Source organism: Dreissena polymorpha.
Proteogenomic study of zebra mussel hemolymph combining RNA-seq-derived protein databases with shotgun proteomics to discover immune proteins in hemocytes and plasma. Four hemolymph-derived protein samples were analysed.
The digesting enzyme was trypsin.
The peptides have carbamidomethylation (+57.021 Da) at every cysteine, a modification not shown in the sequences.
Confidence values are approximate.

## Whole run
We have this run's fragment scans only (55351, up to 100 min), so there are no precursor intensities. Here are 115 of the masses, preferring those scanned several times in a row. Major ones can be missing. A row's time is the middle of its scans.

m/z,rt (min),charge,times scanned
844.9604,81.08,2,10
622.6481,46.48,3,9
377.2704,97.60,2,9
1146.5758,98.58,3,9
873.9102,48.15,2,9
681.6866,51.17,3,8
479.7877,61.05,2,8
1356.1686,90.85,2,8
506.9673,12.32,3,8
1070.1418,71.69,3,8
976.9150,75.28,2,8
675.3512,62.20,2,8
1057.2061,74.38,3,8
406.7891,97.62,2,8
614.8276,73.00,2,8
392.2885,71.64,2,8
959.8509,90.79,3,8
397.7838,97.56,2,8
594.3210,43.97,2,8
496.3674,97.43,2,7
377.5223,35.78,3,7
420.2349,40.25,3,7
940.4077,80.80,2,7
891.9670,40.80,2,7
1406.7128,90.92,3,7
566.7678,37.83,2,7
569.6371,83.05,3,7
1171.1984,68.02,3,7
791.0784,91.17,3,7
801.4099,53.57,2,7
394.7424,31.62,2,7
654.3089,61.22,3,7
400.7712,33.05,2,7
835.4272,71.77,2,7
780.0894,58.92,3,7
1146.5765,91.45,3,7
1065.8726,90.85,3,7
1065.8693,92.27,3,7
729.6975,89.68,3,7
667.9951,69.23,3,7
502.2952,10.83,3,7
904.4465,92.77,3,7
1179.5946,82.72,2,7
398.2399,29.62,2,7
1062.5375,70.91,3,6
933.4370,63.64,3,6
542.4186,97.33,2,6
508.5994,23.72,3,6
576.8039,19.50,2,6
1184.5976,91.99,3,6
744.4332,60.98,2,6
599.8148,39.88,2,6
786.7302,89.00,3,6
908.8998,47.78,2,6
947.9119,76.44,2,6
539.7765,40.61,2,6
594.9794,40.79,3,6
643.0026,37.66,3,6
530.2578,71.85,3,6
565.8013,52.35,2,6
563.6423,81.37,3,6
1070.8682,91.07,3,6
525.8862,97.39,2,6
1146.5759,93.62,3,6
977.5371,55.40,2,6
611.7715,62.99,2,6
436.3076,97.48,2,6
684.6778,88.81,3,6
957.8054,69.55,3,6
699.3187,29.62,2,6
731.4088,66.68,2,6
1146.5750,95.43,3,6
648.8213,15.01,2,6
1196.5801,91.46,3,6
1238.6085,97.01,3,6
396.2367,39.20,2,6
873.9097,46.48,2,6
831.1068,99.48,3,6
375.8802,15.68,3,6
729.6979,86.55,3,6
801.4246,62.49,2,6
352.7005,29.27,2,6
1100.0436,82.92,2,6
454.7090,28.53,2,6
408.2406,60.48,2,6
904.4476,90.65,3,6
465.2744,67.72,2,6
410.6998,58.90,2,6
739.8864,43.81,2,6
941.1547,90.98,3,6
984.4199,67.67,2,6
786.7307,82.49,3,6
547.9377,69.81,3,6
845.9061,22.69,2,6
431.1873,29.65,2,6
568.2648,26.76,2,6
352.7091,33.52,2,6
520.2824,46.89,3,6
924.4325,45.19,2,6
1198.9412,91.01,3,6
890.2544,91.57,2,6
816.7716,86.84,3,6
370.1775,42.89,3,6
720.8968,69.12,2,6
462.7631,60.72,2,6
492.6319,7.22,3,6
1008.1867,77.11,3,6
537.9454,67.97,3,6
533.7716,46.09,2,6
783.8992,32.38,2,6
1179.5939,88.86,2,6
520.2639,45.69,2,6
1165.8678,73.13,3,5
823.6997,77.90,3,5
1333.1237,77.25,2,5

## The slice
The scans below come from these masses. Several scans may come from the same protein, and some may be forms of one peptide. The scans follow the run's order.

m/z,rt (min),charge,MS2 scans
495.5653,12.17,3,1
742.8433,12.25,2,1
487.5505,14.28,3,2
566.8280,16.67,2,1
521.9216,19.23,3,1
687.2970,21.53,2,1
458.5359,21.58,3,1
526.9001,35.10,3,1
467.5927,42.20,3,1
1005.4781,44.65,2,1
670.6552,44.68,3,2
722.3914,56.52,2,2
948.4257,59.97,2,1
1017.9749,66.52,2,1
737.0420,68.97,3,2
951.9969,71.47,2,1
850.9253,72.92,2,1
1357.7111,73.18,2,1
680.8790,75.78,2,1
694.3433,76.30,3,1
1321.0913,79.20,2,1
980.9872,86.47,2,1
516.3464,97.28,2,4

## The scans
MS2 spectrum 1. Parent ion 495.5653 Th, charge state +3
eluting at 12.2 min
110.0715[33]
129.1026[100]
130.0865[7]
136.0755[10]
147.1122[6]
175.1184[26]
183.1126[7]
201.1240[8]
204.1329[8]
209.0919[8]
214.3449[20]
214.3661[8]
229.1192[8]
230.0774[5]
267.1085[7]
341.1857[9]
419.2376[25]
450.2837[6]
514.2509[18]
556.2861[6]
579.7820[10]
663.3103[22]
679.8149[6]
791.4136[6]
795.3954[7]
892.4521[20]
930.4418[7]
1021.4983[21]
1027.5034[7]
Rank 1: LDNDPDKMHSQGK
Posterior probability: 99%
Next best: none close
Annotated peaks: {"y1-18": 129.10, "imm(H)": 110.07, "y9(2+)": 514.25, "y2": 204.13, "b2": 229.12, "a2": 201.12, "y1-17": 130.09, "y9": 1027.50, "y8": 930.44, "y5": 556.29, "y1": 147.11}

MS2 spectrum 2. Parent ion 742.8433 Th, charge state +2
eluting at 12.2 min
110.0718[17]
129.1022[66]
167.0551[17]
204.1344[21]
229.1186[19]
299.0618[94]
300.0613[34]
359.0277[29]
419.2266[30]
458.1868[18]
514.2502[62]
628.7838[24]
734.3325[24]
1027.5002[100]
Same neutral mass as scan 1, in a different charge state and at about the same time. Shared peaks include scan 1's b2, y2, y9 and y9(2+).
Rank 1: LDNDPDKMHSQGK
Posterior probability: 90%
Next best: none close
Annotated peaks: {"y9": 1027.50, "y1-18": 129.10, "y9(2+)": 514.25, "y4": 419.23, "y11(2+)": 628.78, "precursor-17(2+)": 734.33, "y2": 204.13, "b2": 229.12, "b4": 458.19, "imm(H)": 110.07}

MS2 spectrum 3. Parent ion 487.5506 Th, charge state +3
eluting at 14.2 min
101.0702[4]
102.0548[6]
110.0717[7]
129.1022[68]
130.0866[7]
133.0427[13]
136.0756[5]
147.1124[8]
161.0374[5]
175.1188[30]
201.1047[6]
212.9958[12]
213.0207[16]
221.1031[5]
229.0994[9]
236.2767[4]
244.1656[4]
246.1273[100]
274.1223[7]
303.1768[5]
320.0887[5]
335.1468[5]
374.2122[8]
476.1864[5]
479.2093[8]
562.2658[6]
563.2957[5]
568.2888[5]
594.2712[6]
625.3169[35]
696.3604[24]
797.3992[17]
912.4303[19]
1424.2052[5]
Rank 1: CIAGM[+15.9949]DTAGGHAQR
Posterior probability: 99%
Next best: none close
Annotated peaks: {"a2": 246.13, "y6": 625.32, "y1": 175.12, "y7": 696.36, "y9": 912.43, "y8": 797.40, "a1": 133.04, "y3": 374.21, "b2": 274.12, "imm(H)": 110.07, "y12-64(2+)": 562.27, "y12(2+)": 594.27, "int GM[+15.9949]D": 320.09, "y5": 568.29, "y2": 303.18, "imm(Q)": 101.07}

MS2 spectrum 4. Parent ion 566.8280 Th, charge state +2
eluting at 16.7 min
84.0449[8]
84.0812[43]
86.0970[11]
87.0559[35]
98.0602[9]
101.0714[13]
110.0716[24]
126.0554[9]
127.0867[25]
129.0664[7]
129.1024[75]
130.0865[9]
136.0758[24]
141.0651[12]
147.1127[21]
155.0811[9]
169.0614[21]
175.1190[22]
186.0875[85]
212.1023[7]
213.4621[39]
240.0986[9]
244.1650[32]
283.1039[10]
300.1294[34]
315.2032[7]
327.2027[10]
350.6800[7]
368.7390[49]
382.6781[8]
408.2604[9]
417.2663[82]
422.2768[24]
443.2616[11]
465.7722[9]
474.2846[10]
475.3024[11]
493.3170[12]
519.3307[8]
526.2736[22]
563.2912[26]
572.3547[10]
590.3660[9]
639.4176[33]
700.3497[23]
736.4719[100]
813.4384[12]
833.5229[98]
Rank 1: unknown

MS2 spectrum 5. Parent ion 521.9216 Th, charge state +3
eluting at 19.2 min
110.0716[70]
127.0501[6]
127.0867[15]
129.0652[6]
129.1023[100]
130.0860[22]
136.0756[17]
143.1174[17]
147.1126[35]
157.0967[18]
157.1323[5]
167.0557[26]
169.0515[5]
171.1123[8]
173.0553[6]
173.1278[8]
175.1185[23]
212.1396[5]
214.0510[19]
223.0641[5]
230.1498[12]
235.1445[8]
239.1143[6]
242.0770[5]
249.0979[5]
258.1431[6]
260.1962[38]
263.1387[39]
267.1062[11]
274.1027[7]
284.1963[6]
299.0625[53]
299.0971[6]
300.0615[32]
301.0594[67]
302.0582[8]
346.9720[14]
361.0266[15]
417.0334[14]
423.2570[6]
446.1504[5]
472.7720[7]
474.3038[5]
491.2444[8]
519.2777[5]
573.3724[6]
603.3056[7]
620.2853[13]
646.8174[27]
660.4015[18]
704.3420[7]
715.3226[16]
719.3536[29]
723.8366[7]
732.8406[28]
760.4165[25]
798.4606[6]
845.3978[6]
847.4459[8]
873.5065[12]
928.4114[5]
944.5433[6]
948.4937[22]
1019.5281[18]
Rank 1: VGDSGEATKVEENTK
Posterior probability: 99%
Next best: none close
Annotated peaks: {"a2": 129.10, "y1": 147.11, "y6": 719.35, "y14(2+)": 732.84, "y12(2+)": 646.82, "y1-17": 130.09, "y8": 948.49, "y9": 1019.53, "b2": 157.10, "y5": 620.29, "y2-18": 230.15, "y4": 491.24, "y7": 847.45, "y14-18(2+)": 723.84, "y11(2+)": 603.31, "int SGE": 274.10, "b9": 845.40}

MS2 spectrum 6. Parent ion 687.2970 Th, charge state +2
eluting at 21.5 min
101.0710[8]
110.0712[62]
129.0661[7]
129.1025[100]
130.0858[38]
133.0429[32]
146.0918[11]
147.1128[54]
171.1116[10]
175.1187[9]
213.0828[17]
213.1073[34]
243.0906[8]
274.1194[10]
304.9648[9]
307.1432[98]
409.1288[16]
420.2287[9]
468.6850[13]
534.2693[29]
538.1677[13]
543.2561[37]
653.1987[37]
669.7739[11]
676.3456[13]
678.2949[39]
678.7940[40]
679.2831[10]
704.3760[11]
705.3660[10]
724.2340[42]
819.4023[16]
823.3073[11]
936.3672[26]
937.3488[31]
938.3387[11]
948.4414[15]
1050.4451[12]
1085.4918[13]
Rank 1: QCHEDAVNLCK
Posterior probability: 90%
Next best: none close
Annotated peaks: {"y1-18": 129.10, "y2": 307.14, "imm(H)": 110.07, "y1": 147.11, "b6-17": 724.23, "precursor-18(2+) iso1": 678.79, "precursor-18(2+)": 678.29, "y1-17": 130.09, "y9(2+)": 543.26, "b5-17": 653.20, "imm(C(cam))": 133.04, "b8-17": 937.35, "y4": 534.27, "b8-18": 936.37, "b3-17": 409.13, "y7": 819.40, "y8": 948.44, "b8-18(2+)": 468.69, "b4-17": 538.17, "b7-17": 823.31, "y6": 704.38, "int LC": 274.12, "int AV": 171.11, "y3": 420.23, "a1": 101.07}

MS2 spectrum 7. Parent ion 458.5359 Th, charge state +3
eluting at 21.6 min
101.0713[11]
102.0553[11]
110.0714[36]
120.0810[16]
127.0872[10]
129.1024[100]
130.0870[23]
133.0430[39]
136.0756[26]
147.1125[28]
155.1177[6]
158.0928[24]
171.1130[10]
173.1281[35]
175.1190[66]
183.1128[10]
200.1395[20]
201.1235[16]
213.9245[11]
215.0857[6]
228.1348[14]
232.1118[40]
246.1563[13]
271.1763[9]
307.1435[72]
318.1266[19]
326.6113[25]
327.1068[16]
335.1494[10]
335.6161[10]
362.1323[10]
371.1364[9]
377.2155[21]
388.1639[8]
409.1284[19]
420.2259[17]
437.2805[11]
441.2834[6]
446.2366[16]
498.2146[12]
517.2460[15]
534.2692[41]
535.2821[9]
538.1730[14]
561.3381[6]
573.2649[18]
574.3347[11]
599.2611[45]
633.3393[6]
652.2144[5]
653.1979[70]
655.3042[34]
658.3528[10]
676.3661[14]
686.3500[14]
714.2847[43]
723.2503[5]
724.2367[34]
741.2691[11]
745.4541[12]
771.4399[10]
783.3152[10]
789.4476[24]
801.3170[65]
Same neutral mass as scan 6, at another charge and at about the same time. Recurring here: that scan's y1, y2, y3 and y4.
Rank 1: QCHEDAVNLCK
Posterior probability: 99%
Next best: none close
Annotated peaks: {"y1-18": 129.10, "y2": 307.14, "b5-17": 653.20, "y4": 534.27, "imm(C(cam))": 133.04, "imm(H)": 110.07, "b6-17": 724.24, "y1": 147.11, "b5-18(2+)": 326.61, "y1-17": 130.09, "b3-17": 409.13, "y3": 420.23, "b5-17(2+)": 327.11, "y4-17": 517.25, "b4-17": 538.17, "b6": 741.27, "imm(E)": 102.06, "a1": 101.07, "b5(2+)": 335.62, "b6-18(2+)": 362.13, "b6(2+)": 371.14, "int NLC": 388.16, "y5": 633.34, "b6-18": 723.25, "b5-18": 652.21}
Apparently also in the isolation window: LSDTYCR (2+, m/z 457.71): y1 175.12, b2 201.12, y2 335.15, y3 498.21, y4 599.26, y5 714.28, y6 801.32

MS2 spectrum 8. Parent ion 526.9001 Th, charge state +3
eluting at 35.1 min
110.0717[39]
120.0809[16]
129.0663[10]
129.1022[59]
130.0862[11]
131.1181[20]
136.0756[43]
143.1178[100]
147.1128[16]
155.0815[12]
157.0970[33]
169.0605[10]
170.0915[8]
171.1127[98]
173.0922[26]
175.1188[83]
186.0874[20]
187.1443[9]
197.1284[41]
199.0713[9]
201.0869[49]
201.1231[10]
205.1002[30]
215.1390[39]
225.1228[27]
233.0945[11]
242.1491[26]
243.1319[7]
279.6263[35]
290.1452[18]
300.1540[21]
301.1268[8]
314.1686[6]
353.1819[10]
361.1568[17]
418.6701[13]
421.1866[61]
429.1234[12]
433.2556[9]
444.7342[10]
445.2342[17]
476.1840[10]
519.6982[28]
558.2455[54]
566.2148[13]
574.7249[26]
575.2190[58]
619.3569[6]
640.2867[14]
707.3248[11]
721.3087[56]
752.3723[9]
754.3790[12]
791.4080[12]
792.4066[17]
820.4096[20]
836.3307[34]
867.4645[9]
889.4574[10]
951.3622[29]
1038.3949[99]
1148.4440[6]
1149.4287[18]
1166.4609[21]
Rank 1: VAELQSDDYHMDR
Posterior probability: 99%
Next best: none close
Annotated peaks: {"a2": 143.12, "y8": 1038.39, "b2": 171.11, "y1": 175.12, "y3": 421.19, "y9-17(2+)": 575.22, "y5": 721.31, "y4": 558.25, "int AE": 201.09, "imm(Y)": 136.08, "imm(H)": 110.07, "int EL-28": 215.14, "y4(2+)": 279.63, "y6": 836.33, "y7": 951.36, "y8(2+)": 519.70, "int EL-18": 225.12, "int LQ": 242.15, "int AE-28": 173.09, "y9-18(2+)": 574.72, "y9": 1166.46, "b3": 300.15, "y9-17": 1149.43, "y2": 290.15, "y5(2+)": 361.16, "y6(2+)": 418.67, "y7(2+)": 476.18, "int YH": 301.13, "int EL": 243.13, "int AEL": 314.17, "y9-18": 1148.44}

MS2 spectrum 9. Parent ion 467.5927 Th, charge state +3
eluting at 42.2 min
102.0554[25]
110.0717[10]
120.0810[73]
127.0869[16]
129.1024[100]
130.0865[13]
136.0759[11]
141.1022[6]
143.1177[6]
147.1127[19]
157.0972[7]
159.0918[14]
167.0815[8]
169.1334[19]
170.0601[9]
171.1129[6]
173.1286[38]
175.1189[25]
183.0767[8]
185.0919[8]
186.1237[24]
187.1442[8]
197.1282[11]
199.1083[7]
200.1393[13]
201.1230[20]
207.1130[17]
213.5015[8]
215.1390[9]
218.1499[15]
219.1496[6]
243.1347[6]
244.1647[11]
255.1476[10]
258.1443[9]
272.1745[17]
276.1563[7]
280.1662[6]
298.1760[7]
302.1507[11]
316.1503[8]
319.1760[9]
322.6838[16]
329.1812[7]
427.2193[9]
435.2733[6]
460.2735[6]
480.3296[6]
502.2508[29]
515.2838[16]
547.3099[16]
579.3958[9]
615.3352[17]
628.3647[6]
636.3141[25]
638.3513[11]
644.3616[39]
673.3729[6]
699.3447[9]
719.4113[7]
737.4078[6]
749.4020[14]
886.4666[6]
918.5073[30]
Rank 1: AKSIDLEPSLEAK
Posterior probability: 99%
Next best: none close
Annotated peaks: {"y1-18": 129.10, "y6": 644.36, "imm(E)": 102.06, "y2-17": 201.12, "y1": 147.11, "b5": 515.28, "y6(2+)": 322.68, "y5": 547.31, "y2": 218.15, "b2": 200.14, "y1-17": 130.09, "int LEPS": 427.22, "b5(2+)": 258.14, "int SID": 316.15, "int PSL": 298.18, "y3-18": 329.18, "y4": 460.27, "b6": 628.36, "int PSL-18": 280.17}

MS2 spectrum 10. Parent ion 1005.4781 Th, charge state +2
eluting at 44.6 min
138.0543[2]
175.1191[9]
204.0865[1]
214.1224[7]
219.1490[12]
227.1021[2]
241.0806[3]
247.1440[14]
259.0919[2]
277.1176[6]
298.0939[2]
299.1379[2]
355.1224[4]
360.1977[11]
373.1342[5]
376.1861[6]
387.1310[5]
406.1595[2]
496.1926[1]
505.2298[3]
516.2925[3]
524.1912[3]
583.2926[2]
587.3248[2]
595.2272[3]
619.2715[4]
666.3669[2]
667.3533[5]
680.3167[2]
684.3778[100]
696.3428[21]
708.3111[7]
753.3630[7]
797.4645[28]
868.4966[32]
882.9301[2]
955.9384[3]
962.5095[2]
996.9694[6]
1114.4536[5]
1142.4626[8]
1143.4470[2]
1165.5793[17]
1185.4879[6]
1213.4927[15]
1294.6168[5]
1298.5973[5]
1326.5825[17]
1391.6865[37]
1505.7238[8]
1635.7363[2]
Rank 1: VFEENPECHALPAGVGQR
Posterior probability: 99%
Next best: none close
Annotated peaks: {"y7": 684.38, "y13": 1391.69, "y9": 868.50, "y8": 797.46, "y13(2+)": 696.34, "y11": 1165.58, "b11": 1326.58, "b10": 1213.49, "b2": 247.14, "a2": 219.15, "y3": 360.20, "y1": 175.12, "b9": 1142.46, "y14": 1505.72, "y14(2+)": 753.36, "int PECHAL": 708.31, "b3": 376.19, "precursor-17(2+)": 996.97, "int FE": 277.12, "a9": 1114.45, "y12": 1294.62, "y7-17": 667.35, "int PEC": 387.13, "int EEN": 373.13, "b5": 619.27, "int EEN-18": 355.12, "y5": 516.29, "b4": 505.23, "int PECHA": 595.23, "int PECH": 524.19, "y17(2+)": 955.94, "int EE-18": 241.08, "int EE": 259.09, "y11(2+)": 583.29, "y6": 587.32, "int PE": 227.10, "int CH": 298.09, "int FEE": 406.16}

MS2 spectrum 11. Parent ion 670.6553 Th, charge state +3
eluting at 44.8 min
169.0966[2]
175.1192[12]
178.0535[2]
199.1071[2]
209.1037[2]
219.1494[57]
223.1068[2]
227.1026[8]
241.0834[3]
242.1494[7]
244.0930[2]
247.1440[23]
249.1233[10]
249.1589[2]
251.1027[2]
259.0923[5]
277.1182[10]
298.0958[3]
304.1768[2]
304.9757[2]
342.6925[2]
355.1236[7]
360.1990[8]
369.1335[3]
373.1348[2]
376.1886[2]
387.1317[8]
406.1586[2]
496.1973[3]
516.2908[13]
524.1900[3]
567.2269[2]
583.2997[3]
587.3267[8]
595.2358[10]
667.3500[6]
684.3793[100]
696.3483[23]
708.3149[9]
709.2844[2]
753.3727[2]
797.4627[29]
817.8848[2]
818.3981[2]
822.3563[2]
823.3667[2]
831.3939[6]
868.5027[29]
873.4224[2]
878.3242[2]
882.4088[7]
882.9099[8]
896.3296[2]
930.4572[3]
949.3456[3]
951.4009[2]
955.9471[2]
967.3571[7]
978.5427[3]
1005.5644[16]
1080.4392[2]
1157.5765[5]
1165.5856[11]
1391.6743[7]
The same neutral mass as scan 10, in a different charge state and at about the same time. Recurring here: that scan's y8, y9, y11, y11(2+), y13, y13(2+), y14(2+) and y17(2+).
Rank 1: VFEENPECHALPAGVGQR
Posterior probability: 99%
Next best: none close
Annotated peaks: {"y7": 684.38, "a2": 219.15, "y8": 797.46, "y9": 868.50, "b2": 247.14, "y13(2+)": 696.35, "y10": 1005.56, "y5": 516.29, "y1": 175.12, "y11": 1165.59, "int FE-28": 249.12, "int FE": 277.12, "int PECHAL": 708.31, "y16(2+) iso1": 882.91, "y6": 587.33, "y3": 360.20, "int PEC": 387.13, "int PE": 227.10, "y13": 1391.67, "y16(2+)": 882.41, "int EEN-18": 355.12, "y7-17": 667.35, "int EE": 259.09, "int CHA": 369.13, "int EE-18": 241.08, "y11(2+)": 583.30, "int CH": 298.10, "int PECH": 524.19, "b3": 376.19, "y17(2+)": 955.95, "int EN": 244.09, "int FEE": 406.16, "y14(2+)": 753.37, "y7(2+)": 342.69, "int HA": 209.10, "int EEN": 373.13, "y15(2+)": 817.88, "int PA": 169.10, "int PE-28": 199.11}

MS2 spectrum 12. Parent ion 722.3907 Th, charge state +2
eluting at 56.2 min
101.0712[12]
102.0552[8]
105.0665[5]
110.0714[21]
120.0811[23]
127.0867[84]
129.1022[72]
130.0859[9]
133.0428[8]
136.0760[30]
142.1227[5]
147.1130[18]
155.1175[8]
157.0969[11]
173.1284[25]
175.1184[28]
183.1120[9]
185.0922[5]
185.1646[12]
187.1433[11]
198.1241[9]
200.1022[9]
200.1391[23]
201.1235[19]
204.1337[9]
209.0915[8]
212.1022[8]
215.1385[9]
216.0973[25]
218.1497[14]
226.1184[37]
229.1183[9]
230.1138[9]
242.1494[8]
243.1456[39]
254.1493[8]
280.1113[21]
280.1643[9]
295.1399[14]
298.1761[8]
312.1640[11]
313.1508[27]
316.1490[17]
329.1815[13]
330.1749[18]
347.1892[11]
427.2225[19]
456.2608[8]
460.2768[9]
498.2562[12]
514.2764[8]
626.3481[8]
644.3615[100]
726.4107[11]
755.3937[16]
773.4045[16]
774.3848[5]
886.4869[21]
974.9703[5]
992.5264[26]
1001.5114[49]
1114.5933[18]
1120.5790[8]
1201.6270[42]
Against scan 9, this peptide measures about 43.01 Da heavier. The peaks in common include that scan's y1, y2, y4 and y6. Shifted by that mass: that scan's b2 to 243.15.
Rank 1: AK[+43.0058]SIDLEPSLEAK
Posterior probability: 85%
Next best: none close
Annotated peaks: {"y6": 644.36, "y1-18": 129.10, "y9": 1001.51, "y11": 1201.63, "b2": 243.15, "b2-17": 226.12, "b3-17": 313.15, "y2-18": 200.14, "y8": 886.49, "y2-17": 201.12, "y1": 147.11, "y10": 1114.59, "b3": 330.17, "int SID": 316.15, "y7-18": 755.39, "y7": 773.40, "y2": 218.15, "y3-18": 329.18, "int PSLEA": 498.26, "y3": 347.19, "int PS-28": 157.10, "b3-18": 312.16, "y4": 460.28, "int ID": 229.12, "y1-17": 130.09, "int PSL-18": 280.16, "int PSL": 298.18, "y6-18": 626.35, "imm(E)": 102.06, "int PS": 185.09}

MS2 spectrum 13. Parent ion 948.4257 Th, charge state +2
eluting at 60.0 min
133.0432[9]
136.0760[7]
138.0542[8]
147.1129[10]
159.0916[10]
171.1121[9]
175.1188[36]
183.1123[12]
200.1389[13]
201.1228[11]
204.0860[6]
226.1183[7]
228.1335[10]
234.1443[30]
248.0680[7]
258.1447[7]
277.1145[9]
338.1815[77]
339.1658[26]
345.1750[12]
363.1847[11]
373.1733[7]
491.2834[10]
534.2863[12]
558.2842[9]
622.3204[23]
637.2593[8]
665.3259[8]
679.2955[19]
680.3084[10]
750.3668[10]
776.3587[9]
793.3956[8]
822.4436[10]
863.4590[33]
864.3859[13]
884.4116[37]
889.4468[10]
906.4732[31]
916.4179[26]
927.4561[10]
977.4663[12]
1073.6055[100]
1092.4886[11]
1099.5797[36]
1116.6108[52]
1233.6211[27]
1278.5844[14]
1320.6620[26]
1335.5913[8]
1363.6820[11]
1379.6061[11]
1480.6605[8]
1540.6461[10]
Rank 1: QVQCTWDINAPEDYR with an M+1 precursor
Posterior probability: 99%
Next best: none close
Annotated peaks: {"y2": 338.18, "y1": 175.12, "b3-17": 339.17, "y5": 679.30, "y10": 1278.58, "y7": 864.39, "a2": 200.14, "y8": 977.47, "y9": 1092.49, "y11": 1379.61, "b13-17": 1540.65, "imm(W)": 159.09, "b2": 228.13, "imm(C(cam))": 133.04, "imm(Y)": 136.08}

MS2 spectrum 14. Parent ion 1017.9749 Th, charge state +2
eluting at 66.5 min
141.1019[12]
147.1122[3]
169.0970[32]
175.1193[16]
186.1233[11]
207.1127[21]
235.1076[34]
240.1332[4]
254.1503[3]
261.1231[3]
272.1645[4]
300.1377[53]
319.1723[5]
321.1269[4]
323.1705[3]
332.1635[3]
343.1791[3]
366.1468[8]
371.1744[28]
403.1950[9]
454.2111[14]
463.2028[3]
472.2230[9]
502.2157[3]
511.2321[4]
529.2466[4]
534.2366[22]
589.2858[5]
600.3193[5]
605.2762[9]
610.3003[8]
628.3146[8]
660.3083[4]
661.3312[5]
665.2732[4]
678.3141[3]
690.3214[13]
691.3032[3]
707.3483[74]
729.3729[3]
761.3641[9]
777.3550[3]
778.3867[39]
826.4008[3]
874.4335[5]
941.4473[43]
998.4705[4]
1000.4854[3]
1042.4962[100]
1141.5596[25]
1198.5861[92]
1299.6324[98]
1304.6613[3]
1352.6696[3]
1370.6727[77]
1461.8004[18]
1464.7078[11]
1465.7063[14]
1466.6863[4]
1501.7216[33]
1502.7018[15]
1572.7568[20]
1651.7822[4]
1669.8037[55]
Rank 1: YAMPAMATGVTYAPAGYGSR
Posterior probability: 99%
Next best: none close
Annotated peaks: {"y10": 1042.50, "y13": 1299.63, "y12": 1198.59, "y14": 1370.67, "y7": 707.35, "y17": 1669.80, "int AMP": 300.14, "y9": 941.45, "y8": 778.39, "b2": 235.11, "y15": 1501.72, "int PA": 169.10, "int AMPA": 371.17, "y11": 1141.56, "b5": 534.24, "a2": 207.11, "y16": 1572.76, "y1": 175.12, "y7-17": 690.32, "int PA-28": 141.10, "int PAMAT": 472.22, "int YAPA": 403.20, "y8-17": 761.36, "y6": 610.30, "b3": 366.15, "y3": 319.17, "int PAMATG": 529.25, "b6": 665.27, "int APA": 240.13, "y17-18": 1651.78, "b4": 463.20, "y17-18(2+)": 826.40, "y14-18": 1352.67, "int YAP": 332.16}

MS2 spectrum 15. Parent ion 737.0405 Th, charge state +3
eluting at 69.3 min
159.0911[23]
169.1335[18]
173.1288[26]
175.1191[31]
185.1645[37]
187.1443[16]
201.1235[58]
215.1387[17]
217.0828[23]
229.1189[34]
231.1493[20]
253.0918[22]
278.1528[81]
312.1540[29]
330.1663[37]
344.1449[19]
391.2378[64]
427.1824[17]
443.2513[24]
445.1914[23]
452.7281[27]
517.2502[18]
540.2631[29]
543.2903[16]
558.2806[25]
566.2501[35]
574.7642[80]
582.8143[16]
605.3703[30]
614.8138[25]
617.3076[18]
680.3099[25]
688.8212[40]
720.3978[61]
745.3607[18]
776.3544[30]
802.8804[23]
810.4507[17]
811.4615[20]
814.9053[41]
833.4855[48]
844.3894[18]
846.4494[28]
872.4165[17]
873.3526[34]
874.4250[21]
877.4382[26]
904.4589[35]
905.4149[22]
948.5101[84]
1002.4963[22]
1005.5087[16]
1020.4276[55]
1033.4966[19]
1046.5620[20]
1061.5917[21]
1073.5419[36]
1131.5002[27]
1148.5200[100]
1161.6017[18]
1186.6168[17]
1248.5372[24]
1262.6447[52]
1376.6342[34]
Rank 1: KFIRDEDEDLDLDTILMK
Posterior probability: 99%
Next best: none close
Annotated peaks: {"b9": 1148.52, "y8": 948.51, "y2": 278.15, "b9(2+)": 574.76, "y3": 391.24, "y6": 720.40, "int DL-28": 201.12, "y7": 833.49, "b11(2+)": 688.82, "int LDT": 330.17, "b9-17(2+)": 566.25, "b7": 904.46, "int DL": 229.12, "b11": 1376.63, "y5": 605.37, "int LDT-18": 312.15, "b9-17": 1131.50, "b7(2+)": 452.73, "b11-17(2+)": 680.31, "int LDTI": 443.25, "b13(2+)": 802.88, "int DLDT": 445.19, "int DT": 217.08, "y9": 1061.59, "b8": 1033.50, "int DLD": 344.14, "b14-18(2+)": 844.39, "b12(2+)": 745.36, "b8(2+)": 517.25, "int TI": 215.14, "int TI-28": 187.14}

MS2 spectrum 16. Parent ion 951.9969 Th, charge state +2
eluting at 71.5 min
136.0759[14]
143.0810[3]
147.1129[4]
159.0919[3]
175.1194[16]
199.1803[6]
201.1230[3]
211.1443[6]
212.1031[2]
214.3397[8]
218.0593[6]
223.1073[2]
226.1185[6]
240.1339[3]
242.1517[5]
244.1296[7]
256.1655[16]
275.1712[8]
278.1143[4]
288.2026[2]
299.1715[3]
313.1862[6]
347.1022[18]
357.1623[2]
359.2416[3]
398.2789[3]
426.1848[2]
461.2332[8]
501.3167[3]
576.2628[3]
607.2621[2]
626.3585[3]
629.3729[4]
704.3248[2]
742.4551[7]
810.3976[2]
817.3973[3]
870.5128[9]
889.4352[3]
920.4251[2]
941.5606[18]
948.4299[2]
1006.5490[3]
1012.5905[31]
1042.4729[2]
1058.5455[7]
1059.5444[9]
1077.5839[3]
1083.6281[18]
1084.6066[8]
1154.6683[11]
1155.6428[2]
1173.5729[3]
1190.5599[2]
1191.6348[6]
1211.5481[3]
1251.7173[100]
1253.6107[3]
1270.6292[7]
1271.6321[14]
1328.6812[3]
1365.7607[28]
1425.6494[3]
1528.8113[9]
Rank 1: GVSMYNPAAAAQLQAAALR
Posterior probability: 99%
Next best: none close
Annotated peaks: {"y13": 1251.72, "y10": 1012.59, "y14": 1365.76, "y9": 941.56, "y11": 1083.63, "y1": 175.12, "int AAL": 256.17, "imm(Y)": 136.08, "y12": 1154.67, "y8": 870.51, "y15": 1528.81, "y7": 742.46, "b3": 244.13, "int AQL": 313.19, "b3-18": 226.12, "int QL": 242.15, "y6": 629.37, "int YN": 278.11, "y5": 501.32, "y13(2+)": 626.36, "int PAA": 240.13, "int AA": 143.08, "y3": 359.24, "y2": 288.20, "b4-18": 357.16, "int NP": 212.10}

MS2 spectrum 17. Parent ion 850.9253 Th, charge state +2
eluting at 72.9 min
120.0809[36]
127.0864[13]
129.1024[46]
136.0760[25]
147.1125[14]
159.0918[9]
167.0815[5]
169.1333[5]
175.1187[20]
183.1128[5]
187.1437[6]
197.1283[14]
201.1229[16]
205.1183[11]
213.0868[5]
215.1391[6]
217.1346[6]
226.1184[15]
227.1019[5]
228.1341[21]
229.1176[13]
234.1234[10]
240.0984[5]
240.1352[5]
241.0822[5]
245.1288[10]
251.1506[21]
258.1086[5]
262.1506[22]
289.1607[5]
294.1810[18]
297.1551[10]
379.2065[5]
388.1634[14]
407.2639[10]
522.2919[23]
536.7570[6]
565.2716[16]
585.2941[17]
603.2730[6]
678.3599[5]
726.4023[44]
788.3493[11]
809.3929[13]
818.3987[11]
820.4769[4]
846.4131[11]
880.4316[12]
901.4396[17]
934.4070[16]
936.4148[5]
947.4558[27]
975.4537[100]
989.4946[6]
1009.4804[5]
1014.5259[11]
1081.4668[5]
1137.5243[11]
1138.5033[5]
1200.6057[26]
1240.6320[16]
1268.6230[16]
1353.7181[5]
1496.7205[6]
Rank 1: VQCIWLINAPEDSR
Posterior probability: 99%
Next best: none close
Annotated peaks: {"y10": 1200.61, "y2": 262.15, "b2": 228.13, "y1": 175.12, "y8": 901.44, "b3": 388.16, "y7": 788.35, "y9": 1014.53, "y2-17": 245.13, "imm(W)": 159.09, "y5": 603.27}

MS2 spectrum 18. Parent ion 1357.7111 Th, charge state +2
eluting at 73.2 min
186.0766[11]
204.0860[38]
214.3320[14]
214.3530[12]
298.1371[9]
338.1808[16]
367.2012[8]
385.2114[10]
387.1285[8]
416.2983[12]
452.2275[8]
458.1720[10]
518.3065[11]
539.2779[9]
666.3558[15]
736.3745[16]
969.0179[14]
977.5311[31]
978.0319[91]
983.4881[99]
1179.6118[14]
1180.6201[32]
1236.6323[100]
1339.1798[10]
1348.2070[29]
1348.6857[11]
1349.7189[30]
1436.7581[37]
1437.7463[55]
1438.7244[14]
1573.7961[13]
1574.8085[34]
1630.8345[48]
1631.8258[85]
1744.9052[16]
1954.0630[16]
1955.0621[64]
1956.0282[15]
Rank 1: ELAAATSDPLLGHSIGPVPGYGATVYR with an M+2 precursor
Posterior probability: 90%
Next best: none close
Annotated peaks: {"y12": 1236.63, "y9": 983.49, "y19(2+) iso1": 978.03, "b17 iso1": 1631.83, "y19 iso1": 1955.06, "b17": 1630.83, "y14": 1436.76, "y15 iso1": 1574.81, "y11 iso1": 1180.62, "y19(2+)": 977.53, "y13": 1349.72, "precursor-17(2+)": 1348.21, "y19": 1954.06, "y2": 338.18, "y6": 666.36, "y11": 1179.61, "y19-17(2+)": 969.02, "y15": 1573.80, "int PLLGH": 518.31, "b4": 385.21, "b6-18": 539.28, "b4-18": 367.20}

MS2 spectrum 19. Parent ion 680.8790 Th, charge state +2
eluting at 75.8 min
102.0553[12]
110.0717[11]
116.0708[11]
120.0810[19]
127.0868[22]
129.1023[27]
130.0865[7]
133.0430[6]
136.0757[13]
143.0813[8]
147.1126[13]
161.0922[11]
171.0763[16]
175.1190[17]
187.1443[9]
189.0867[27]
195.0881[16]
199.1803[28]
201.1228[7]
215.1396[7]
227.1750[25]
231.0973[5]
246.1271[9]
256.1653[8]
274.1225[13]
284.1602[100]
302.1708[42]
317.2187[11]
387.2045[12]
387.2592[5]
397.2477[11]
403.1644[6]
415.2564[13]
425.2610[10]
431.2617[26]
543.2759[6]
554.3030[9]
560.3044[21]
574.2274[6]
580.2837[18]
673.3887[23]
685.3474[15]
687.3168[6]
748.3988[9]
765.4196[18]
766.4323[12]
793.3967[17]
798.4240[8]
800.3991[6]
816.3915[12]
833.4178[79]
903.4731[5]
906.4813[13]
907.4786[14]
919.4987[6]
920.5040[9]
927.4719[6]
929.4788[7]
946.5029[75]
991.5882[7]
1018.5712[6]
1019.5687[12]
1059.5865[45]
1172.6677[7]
Rank 1: STILLCLENGLK
Posterior probability: 99%
Next best: none close
Annotated peaks: {"b3-18": 284.16, "y7": 833.42, "y8": 946.50, "y9": 1059.59, "b3": 302.17, "int IL-28": 199.18, "y1-18": 129.10, "b2": 189.09, "y4": 431.26, "int IL": 227.18, "y6": 673.39, "y5": 560.30, "b2-18": 171.08, "b4": 415.26, "int LC": 274.12, "y1": 147.11, "y7-17": 816.39, "imm(E)": 102.06, "int LLC": 387.20, "y3": 317.22, "a2": 161.09, "b4-18": 397.25, "int LC-28": 246.13, "int TI-28": 187.14, "y10": 1172.67, "int TI": 215.14, "y1-17": 130.09, "y8-17": 929.48, "y5-17": 543.28, "int CLE": 403.16, "imm(C(cam))": 133.04, "a4": 387.26}

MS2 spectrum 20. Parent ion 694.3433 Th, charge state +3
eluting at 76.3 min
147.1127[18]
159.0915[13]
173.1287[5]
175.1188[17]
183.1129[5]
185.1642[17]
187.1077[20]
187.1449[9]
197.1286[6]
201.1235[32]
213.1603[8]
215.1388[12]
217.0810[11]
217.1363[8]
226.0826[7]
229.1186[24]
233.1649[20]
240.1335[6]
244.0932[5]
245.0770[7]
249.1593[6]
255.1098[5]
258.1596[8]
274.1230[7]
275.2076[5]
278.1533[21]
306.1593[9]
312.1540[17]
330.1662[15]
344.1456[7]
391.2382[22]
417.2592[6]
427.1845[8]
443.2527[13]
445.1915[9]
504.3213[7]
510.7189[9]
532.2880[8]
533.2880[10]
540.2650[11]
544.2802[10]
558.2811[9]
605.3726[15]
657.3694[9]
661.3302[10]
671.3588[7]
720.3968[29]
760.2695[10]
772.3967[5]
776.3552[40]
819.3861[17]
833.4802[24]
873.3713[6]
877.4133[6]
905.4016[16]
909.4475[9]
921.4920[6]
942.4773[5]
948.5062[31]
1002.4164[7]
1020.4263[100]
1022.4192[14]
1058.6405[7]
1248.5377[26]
Against scan 15, the neutral mass is about 128.09 Da lighter. Recurring here: that scan's y2, y3, y5, y6, y7 and y8. Shifted by that mass, divided by the ion's charge: that scan's b7 to 776.36 (b6 here), b8 to 905.40 (b7 here), b9 to 1020.43 (b8 here), b9(2+) to 510.72 (b8(2+) here), b11 to 1248.54 (b10 here).
Rank 1: FIRDEDEDLDLDTILMK
Posterior probability: 99%
Next best: none close
Annotated peaks: {"b8": 1020.43, "b6": 776.36, "int DL-28": 201.12, "y8": 948.51, "y6": 720.40, "b10": 1248.54, "int DL": 229.12, "y7": 833.48, "y3": 391.24, "y2": 278.15, "a2": 233.16, "y1": 147.11, "int LDT-18": 312.15, "b7": 905.40, "int LDT": 330.17, "y5": 605.37, "int LDTI": 443.25, "int TI": 215.14, "int DT": 217.08, "b5": 661.33, "int DLDT": 445.19, "b8(2+)": 510.72, "int TI-28": 187.14, "b4": 532.29, "int DLD": 344.15, "int DE": 245.08, "y4": 504.32, "b8-18": 1002.42, "int TI-18": 197.13, "b3": 417.26}

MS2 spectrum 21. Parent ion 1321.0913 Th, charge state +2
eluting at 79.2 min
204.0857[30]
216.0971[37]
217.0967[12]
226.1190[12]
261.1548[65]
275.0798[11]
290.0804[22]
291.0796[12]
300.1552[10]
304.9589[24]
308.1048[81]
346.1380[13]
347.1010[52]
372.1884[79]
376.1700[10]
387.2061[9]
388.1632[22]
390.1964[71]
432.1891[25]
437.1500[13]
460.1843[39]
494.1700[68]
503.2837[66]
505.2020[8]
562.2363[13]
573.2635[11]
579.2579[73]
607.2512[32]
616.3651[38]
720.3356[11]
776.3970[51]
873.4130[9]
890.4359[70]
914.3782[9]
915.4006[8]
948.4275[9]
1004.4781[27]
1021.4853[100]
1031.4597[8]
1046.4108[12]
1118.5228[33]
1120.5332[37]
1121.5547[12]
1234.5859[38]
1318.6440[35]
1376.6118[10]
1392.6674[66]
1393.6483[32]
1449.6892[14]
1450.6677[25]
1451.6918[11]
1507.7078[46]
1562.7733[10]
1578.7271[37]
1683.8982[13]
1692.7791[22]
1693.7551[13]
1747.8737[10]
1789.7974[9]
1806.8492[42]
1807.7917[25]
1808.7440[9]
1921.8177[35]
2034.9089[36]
Rank 1: FCEGILDNNADASNVMNCLIENK
Posterior probability: 99%
Next best: none close
Annotated peaks: {"y8": 1021.49, "b2": 308.10, "y3-18": 372.19, "a5": 579.26, "y3": 390.20, "y7": 890.44, "b4": 494.17, "y12": 1392.67, "y4": 503.28, "y2": 261.15, "int CEG": 347.10, "y6": 776.40, "y13": 1507.71, "int CEGI": 460.18, "y5": 616.37, "y10": 1234.59, "y9": 1120.53, "y14": 1578.73, "y18": 2034.91, "y17": 1921.82, "b5": 607.25, "int SNVM": 432.19, "y15": 1692.78, "int CE": 290.08, "int NCL": 388.16, "b3": 437.15, "b9-17": 1046.41, "b6": 720.34, "int NC": 275.08, "int EGI": 300.16, "y7-17": 873.41, "y16-17": 1789.80, "int CLI": 387.21}

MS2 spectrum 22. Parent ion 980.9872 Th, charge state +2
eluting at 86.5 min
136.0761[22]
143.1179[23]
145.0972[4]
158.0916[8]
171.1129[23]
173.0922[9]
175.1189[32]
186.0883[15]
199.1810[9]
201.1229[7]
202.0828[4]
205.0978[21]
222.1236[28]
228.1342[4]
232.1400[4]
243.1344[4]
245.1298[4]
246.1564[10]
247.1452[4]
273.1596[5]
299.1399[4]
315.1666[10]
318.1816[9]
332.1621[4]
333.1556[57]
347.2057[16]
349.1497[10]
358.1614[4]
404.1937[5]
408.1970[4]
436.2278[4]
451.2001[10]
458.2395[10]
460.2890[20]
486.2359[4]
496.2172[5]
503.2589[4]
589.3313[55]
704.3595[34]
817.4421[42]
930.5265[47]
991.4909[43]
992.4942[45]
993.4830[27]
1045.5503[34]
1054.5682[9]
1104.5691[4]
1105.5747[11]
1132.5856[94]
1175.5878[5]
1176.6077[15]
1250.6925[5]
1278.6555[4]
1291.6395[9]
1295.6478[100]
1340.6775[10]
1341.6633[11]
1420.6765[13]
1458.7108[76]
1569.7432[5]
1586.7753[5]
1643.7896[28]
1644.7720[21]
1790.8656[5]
Rank 1: AVFGQYYSDIIDELTAR
Posterior probability: 99%
Next best: none close
Annotated peaks: {"y11": 1295.65, "y10": 1132.59, "y12": 1458.71, "int FGQ": 333.16, "y5": 589.33, "y8": 930.53, "y7": 817.44, "y9": 1045.55, "y6": 704.36, "y1": 175.12, "y14": 1643.79, "a2": 143.12, "b2": 171.11, "imm(Y)": 136.08, "int FG": 205.10, "y4": 460.29, "y3": 347.21, "int GQ": 186.09, "y2": 246.16, "int GQY": 349.15, "b3": 318.18, "int TA": 173.09, "y1-17": 158.09, "y13-17": 1569.74, "int FGQY": 496.22, "y15": 1790.87, "y13": 1586.78, "b5-17": 486.24, "int EL": 243.13, "int VF": 247.15, "int TA-28": 145.10, "int IDE": 358.16, "b5": 503.26}

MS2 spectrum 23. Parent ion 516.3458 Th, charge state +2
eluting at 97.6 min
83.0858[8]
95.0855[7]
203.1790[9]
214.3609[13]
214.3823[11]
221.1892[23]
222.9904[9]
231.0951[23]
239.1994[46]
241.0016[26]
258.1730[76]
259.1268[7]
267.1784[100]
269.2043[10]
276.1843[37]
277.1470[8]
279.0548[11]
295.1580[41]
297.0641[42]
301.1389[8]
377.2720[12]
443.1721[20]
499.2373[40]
Rank 1: none found

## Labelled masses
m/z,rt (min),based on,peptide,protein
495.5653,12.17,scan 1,LDNDPDKMHSQGK,Golgi apparatus protein 1 (A0A9D4E750)
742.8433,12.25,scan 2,LDNDPDKMHSQGK,Golgi apparatus protein 1 (A0A9D4E750)
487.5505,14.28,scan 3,CIAGM[+15.9949]DTAGGHAQR,Golgi apparatus protein 1 (A0A9D4E750)
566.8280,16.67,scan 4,unlabelled,-
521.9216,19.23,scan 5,VGDSGEATKVEENTK,CAAX prenyl protease (A0A9D4CJW7)
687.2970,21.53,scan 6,QCHEDAVNLCK,Golgi apparatus protein 1 (A0A9D4E750)
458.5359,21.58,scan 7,QCHEDAVNLCK,Golgi apparatus protein 1 (A0A9D4E750)
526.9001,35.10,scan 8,VAELQSDDYHMDR,Golgi apparatus protein 1 (A0A9D4E750)
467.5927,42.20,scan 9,AKSIDLEPSLEAK,Golgi apparatus protein 1 (A0A9D4E750)
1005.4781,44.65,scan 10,VFEENPECHALPAGVGQR,Golgi apparatus protein 1 (A0A9D4E750)
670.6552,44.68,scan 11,VFEENPECHALPAGVGQR,Golgi apparatus protein 1 (A0A9D4E750)
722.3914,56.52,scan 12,AK[+43.0058]SIDLEPSLEAK,Golgi apparatus protein 1 (A0A9D4E750)
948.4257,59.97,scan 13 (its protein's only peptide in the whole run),QVQCTWDINAPEDYR with an M+1 precursor,Uncharacterized protein (A0A9D3YW86) (rests on one peptide)
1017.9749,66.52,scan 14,YAMPAMATGVTYAPAGYGSR,RRM domain-containing protein (A0A9D4DEH4)
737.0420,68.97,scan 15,KFIRDEDEDLDLDTILMK,Golgi apparatus protein 1 (A0A9D4E750)
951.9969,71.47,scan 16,GVSMYNPAAAAQLQAAALR,RRM domain-containing protein (A0A9D4DEH4)
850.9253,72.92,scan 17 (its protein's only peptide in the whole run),VQCIWLINAPEDSR,Uncharacterized protein (A0A9D3YW86) (rests on one peptide)
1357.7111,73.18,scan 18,ELAAATSDPLLGHSIGPVPGYGATVYR with an M+2 precursor,RRM domain-containing protein (A0A9D4DEH4)
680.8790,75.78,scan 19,STILLCLENGLK,Golgi apparatus protein 1 (A0A9D4E750)
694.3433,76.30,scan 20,FIRDEDEDLDLDTILMK,Golgi apparatus protein 1 (A0A9D4E750)
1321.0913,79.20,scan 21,FCEGILDNNADASNVMNCLIENK,Golgi apparatus protein 1 (A0A9D4E750)
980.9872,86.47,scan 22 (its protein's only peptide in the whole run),AVFGQYYSDIIDELTAR,T-complex protein 11-like protein 1 (A0A9D4QLZ1) (rests on one peptide)
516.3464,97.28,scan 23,unlabelled,-

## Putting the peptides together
- Scans 1, 2, 3, 6, 7, 8, 9, 10, 11, 12, 15, 19, 20 and 21: 10 peptides of Golgi apparatus protein 1 (DPMN_176565, A0A9D4E750). These scans cover residues 35-52, 105-117, 141-153, 228-253, 426-436, 514-526, 568-585 and 594-616 of its 1083 residues.
- Scans 13 and 17: 2 peptides of Uncharacterized protein (DPMN_066828, A0A9D3YW86). These scans cover residues 253-266 and 823-837 of its 1000 residues.
- Scans 14, 16 and 18: 3 peptides of RRM domain-containing protein (DPMN_181883, A0A9D4DEH4). These scans cover residues 235-253 and 308-354 of its 363 residues.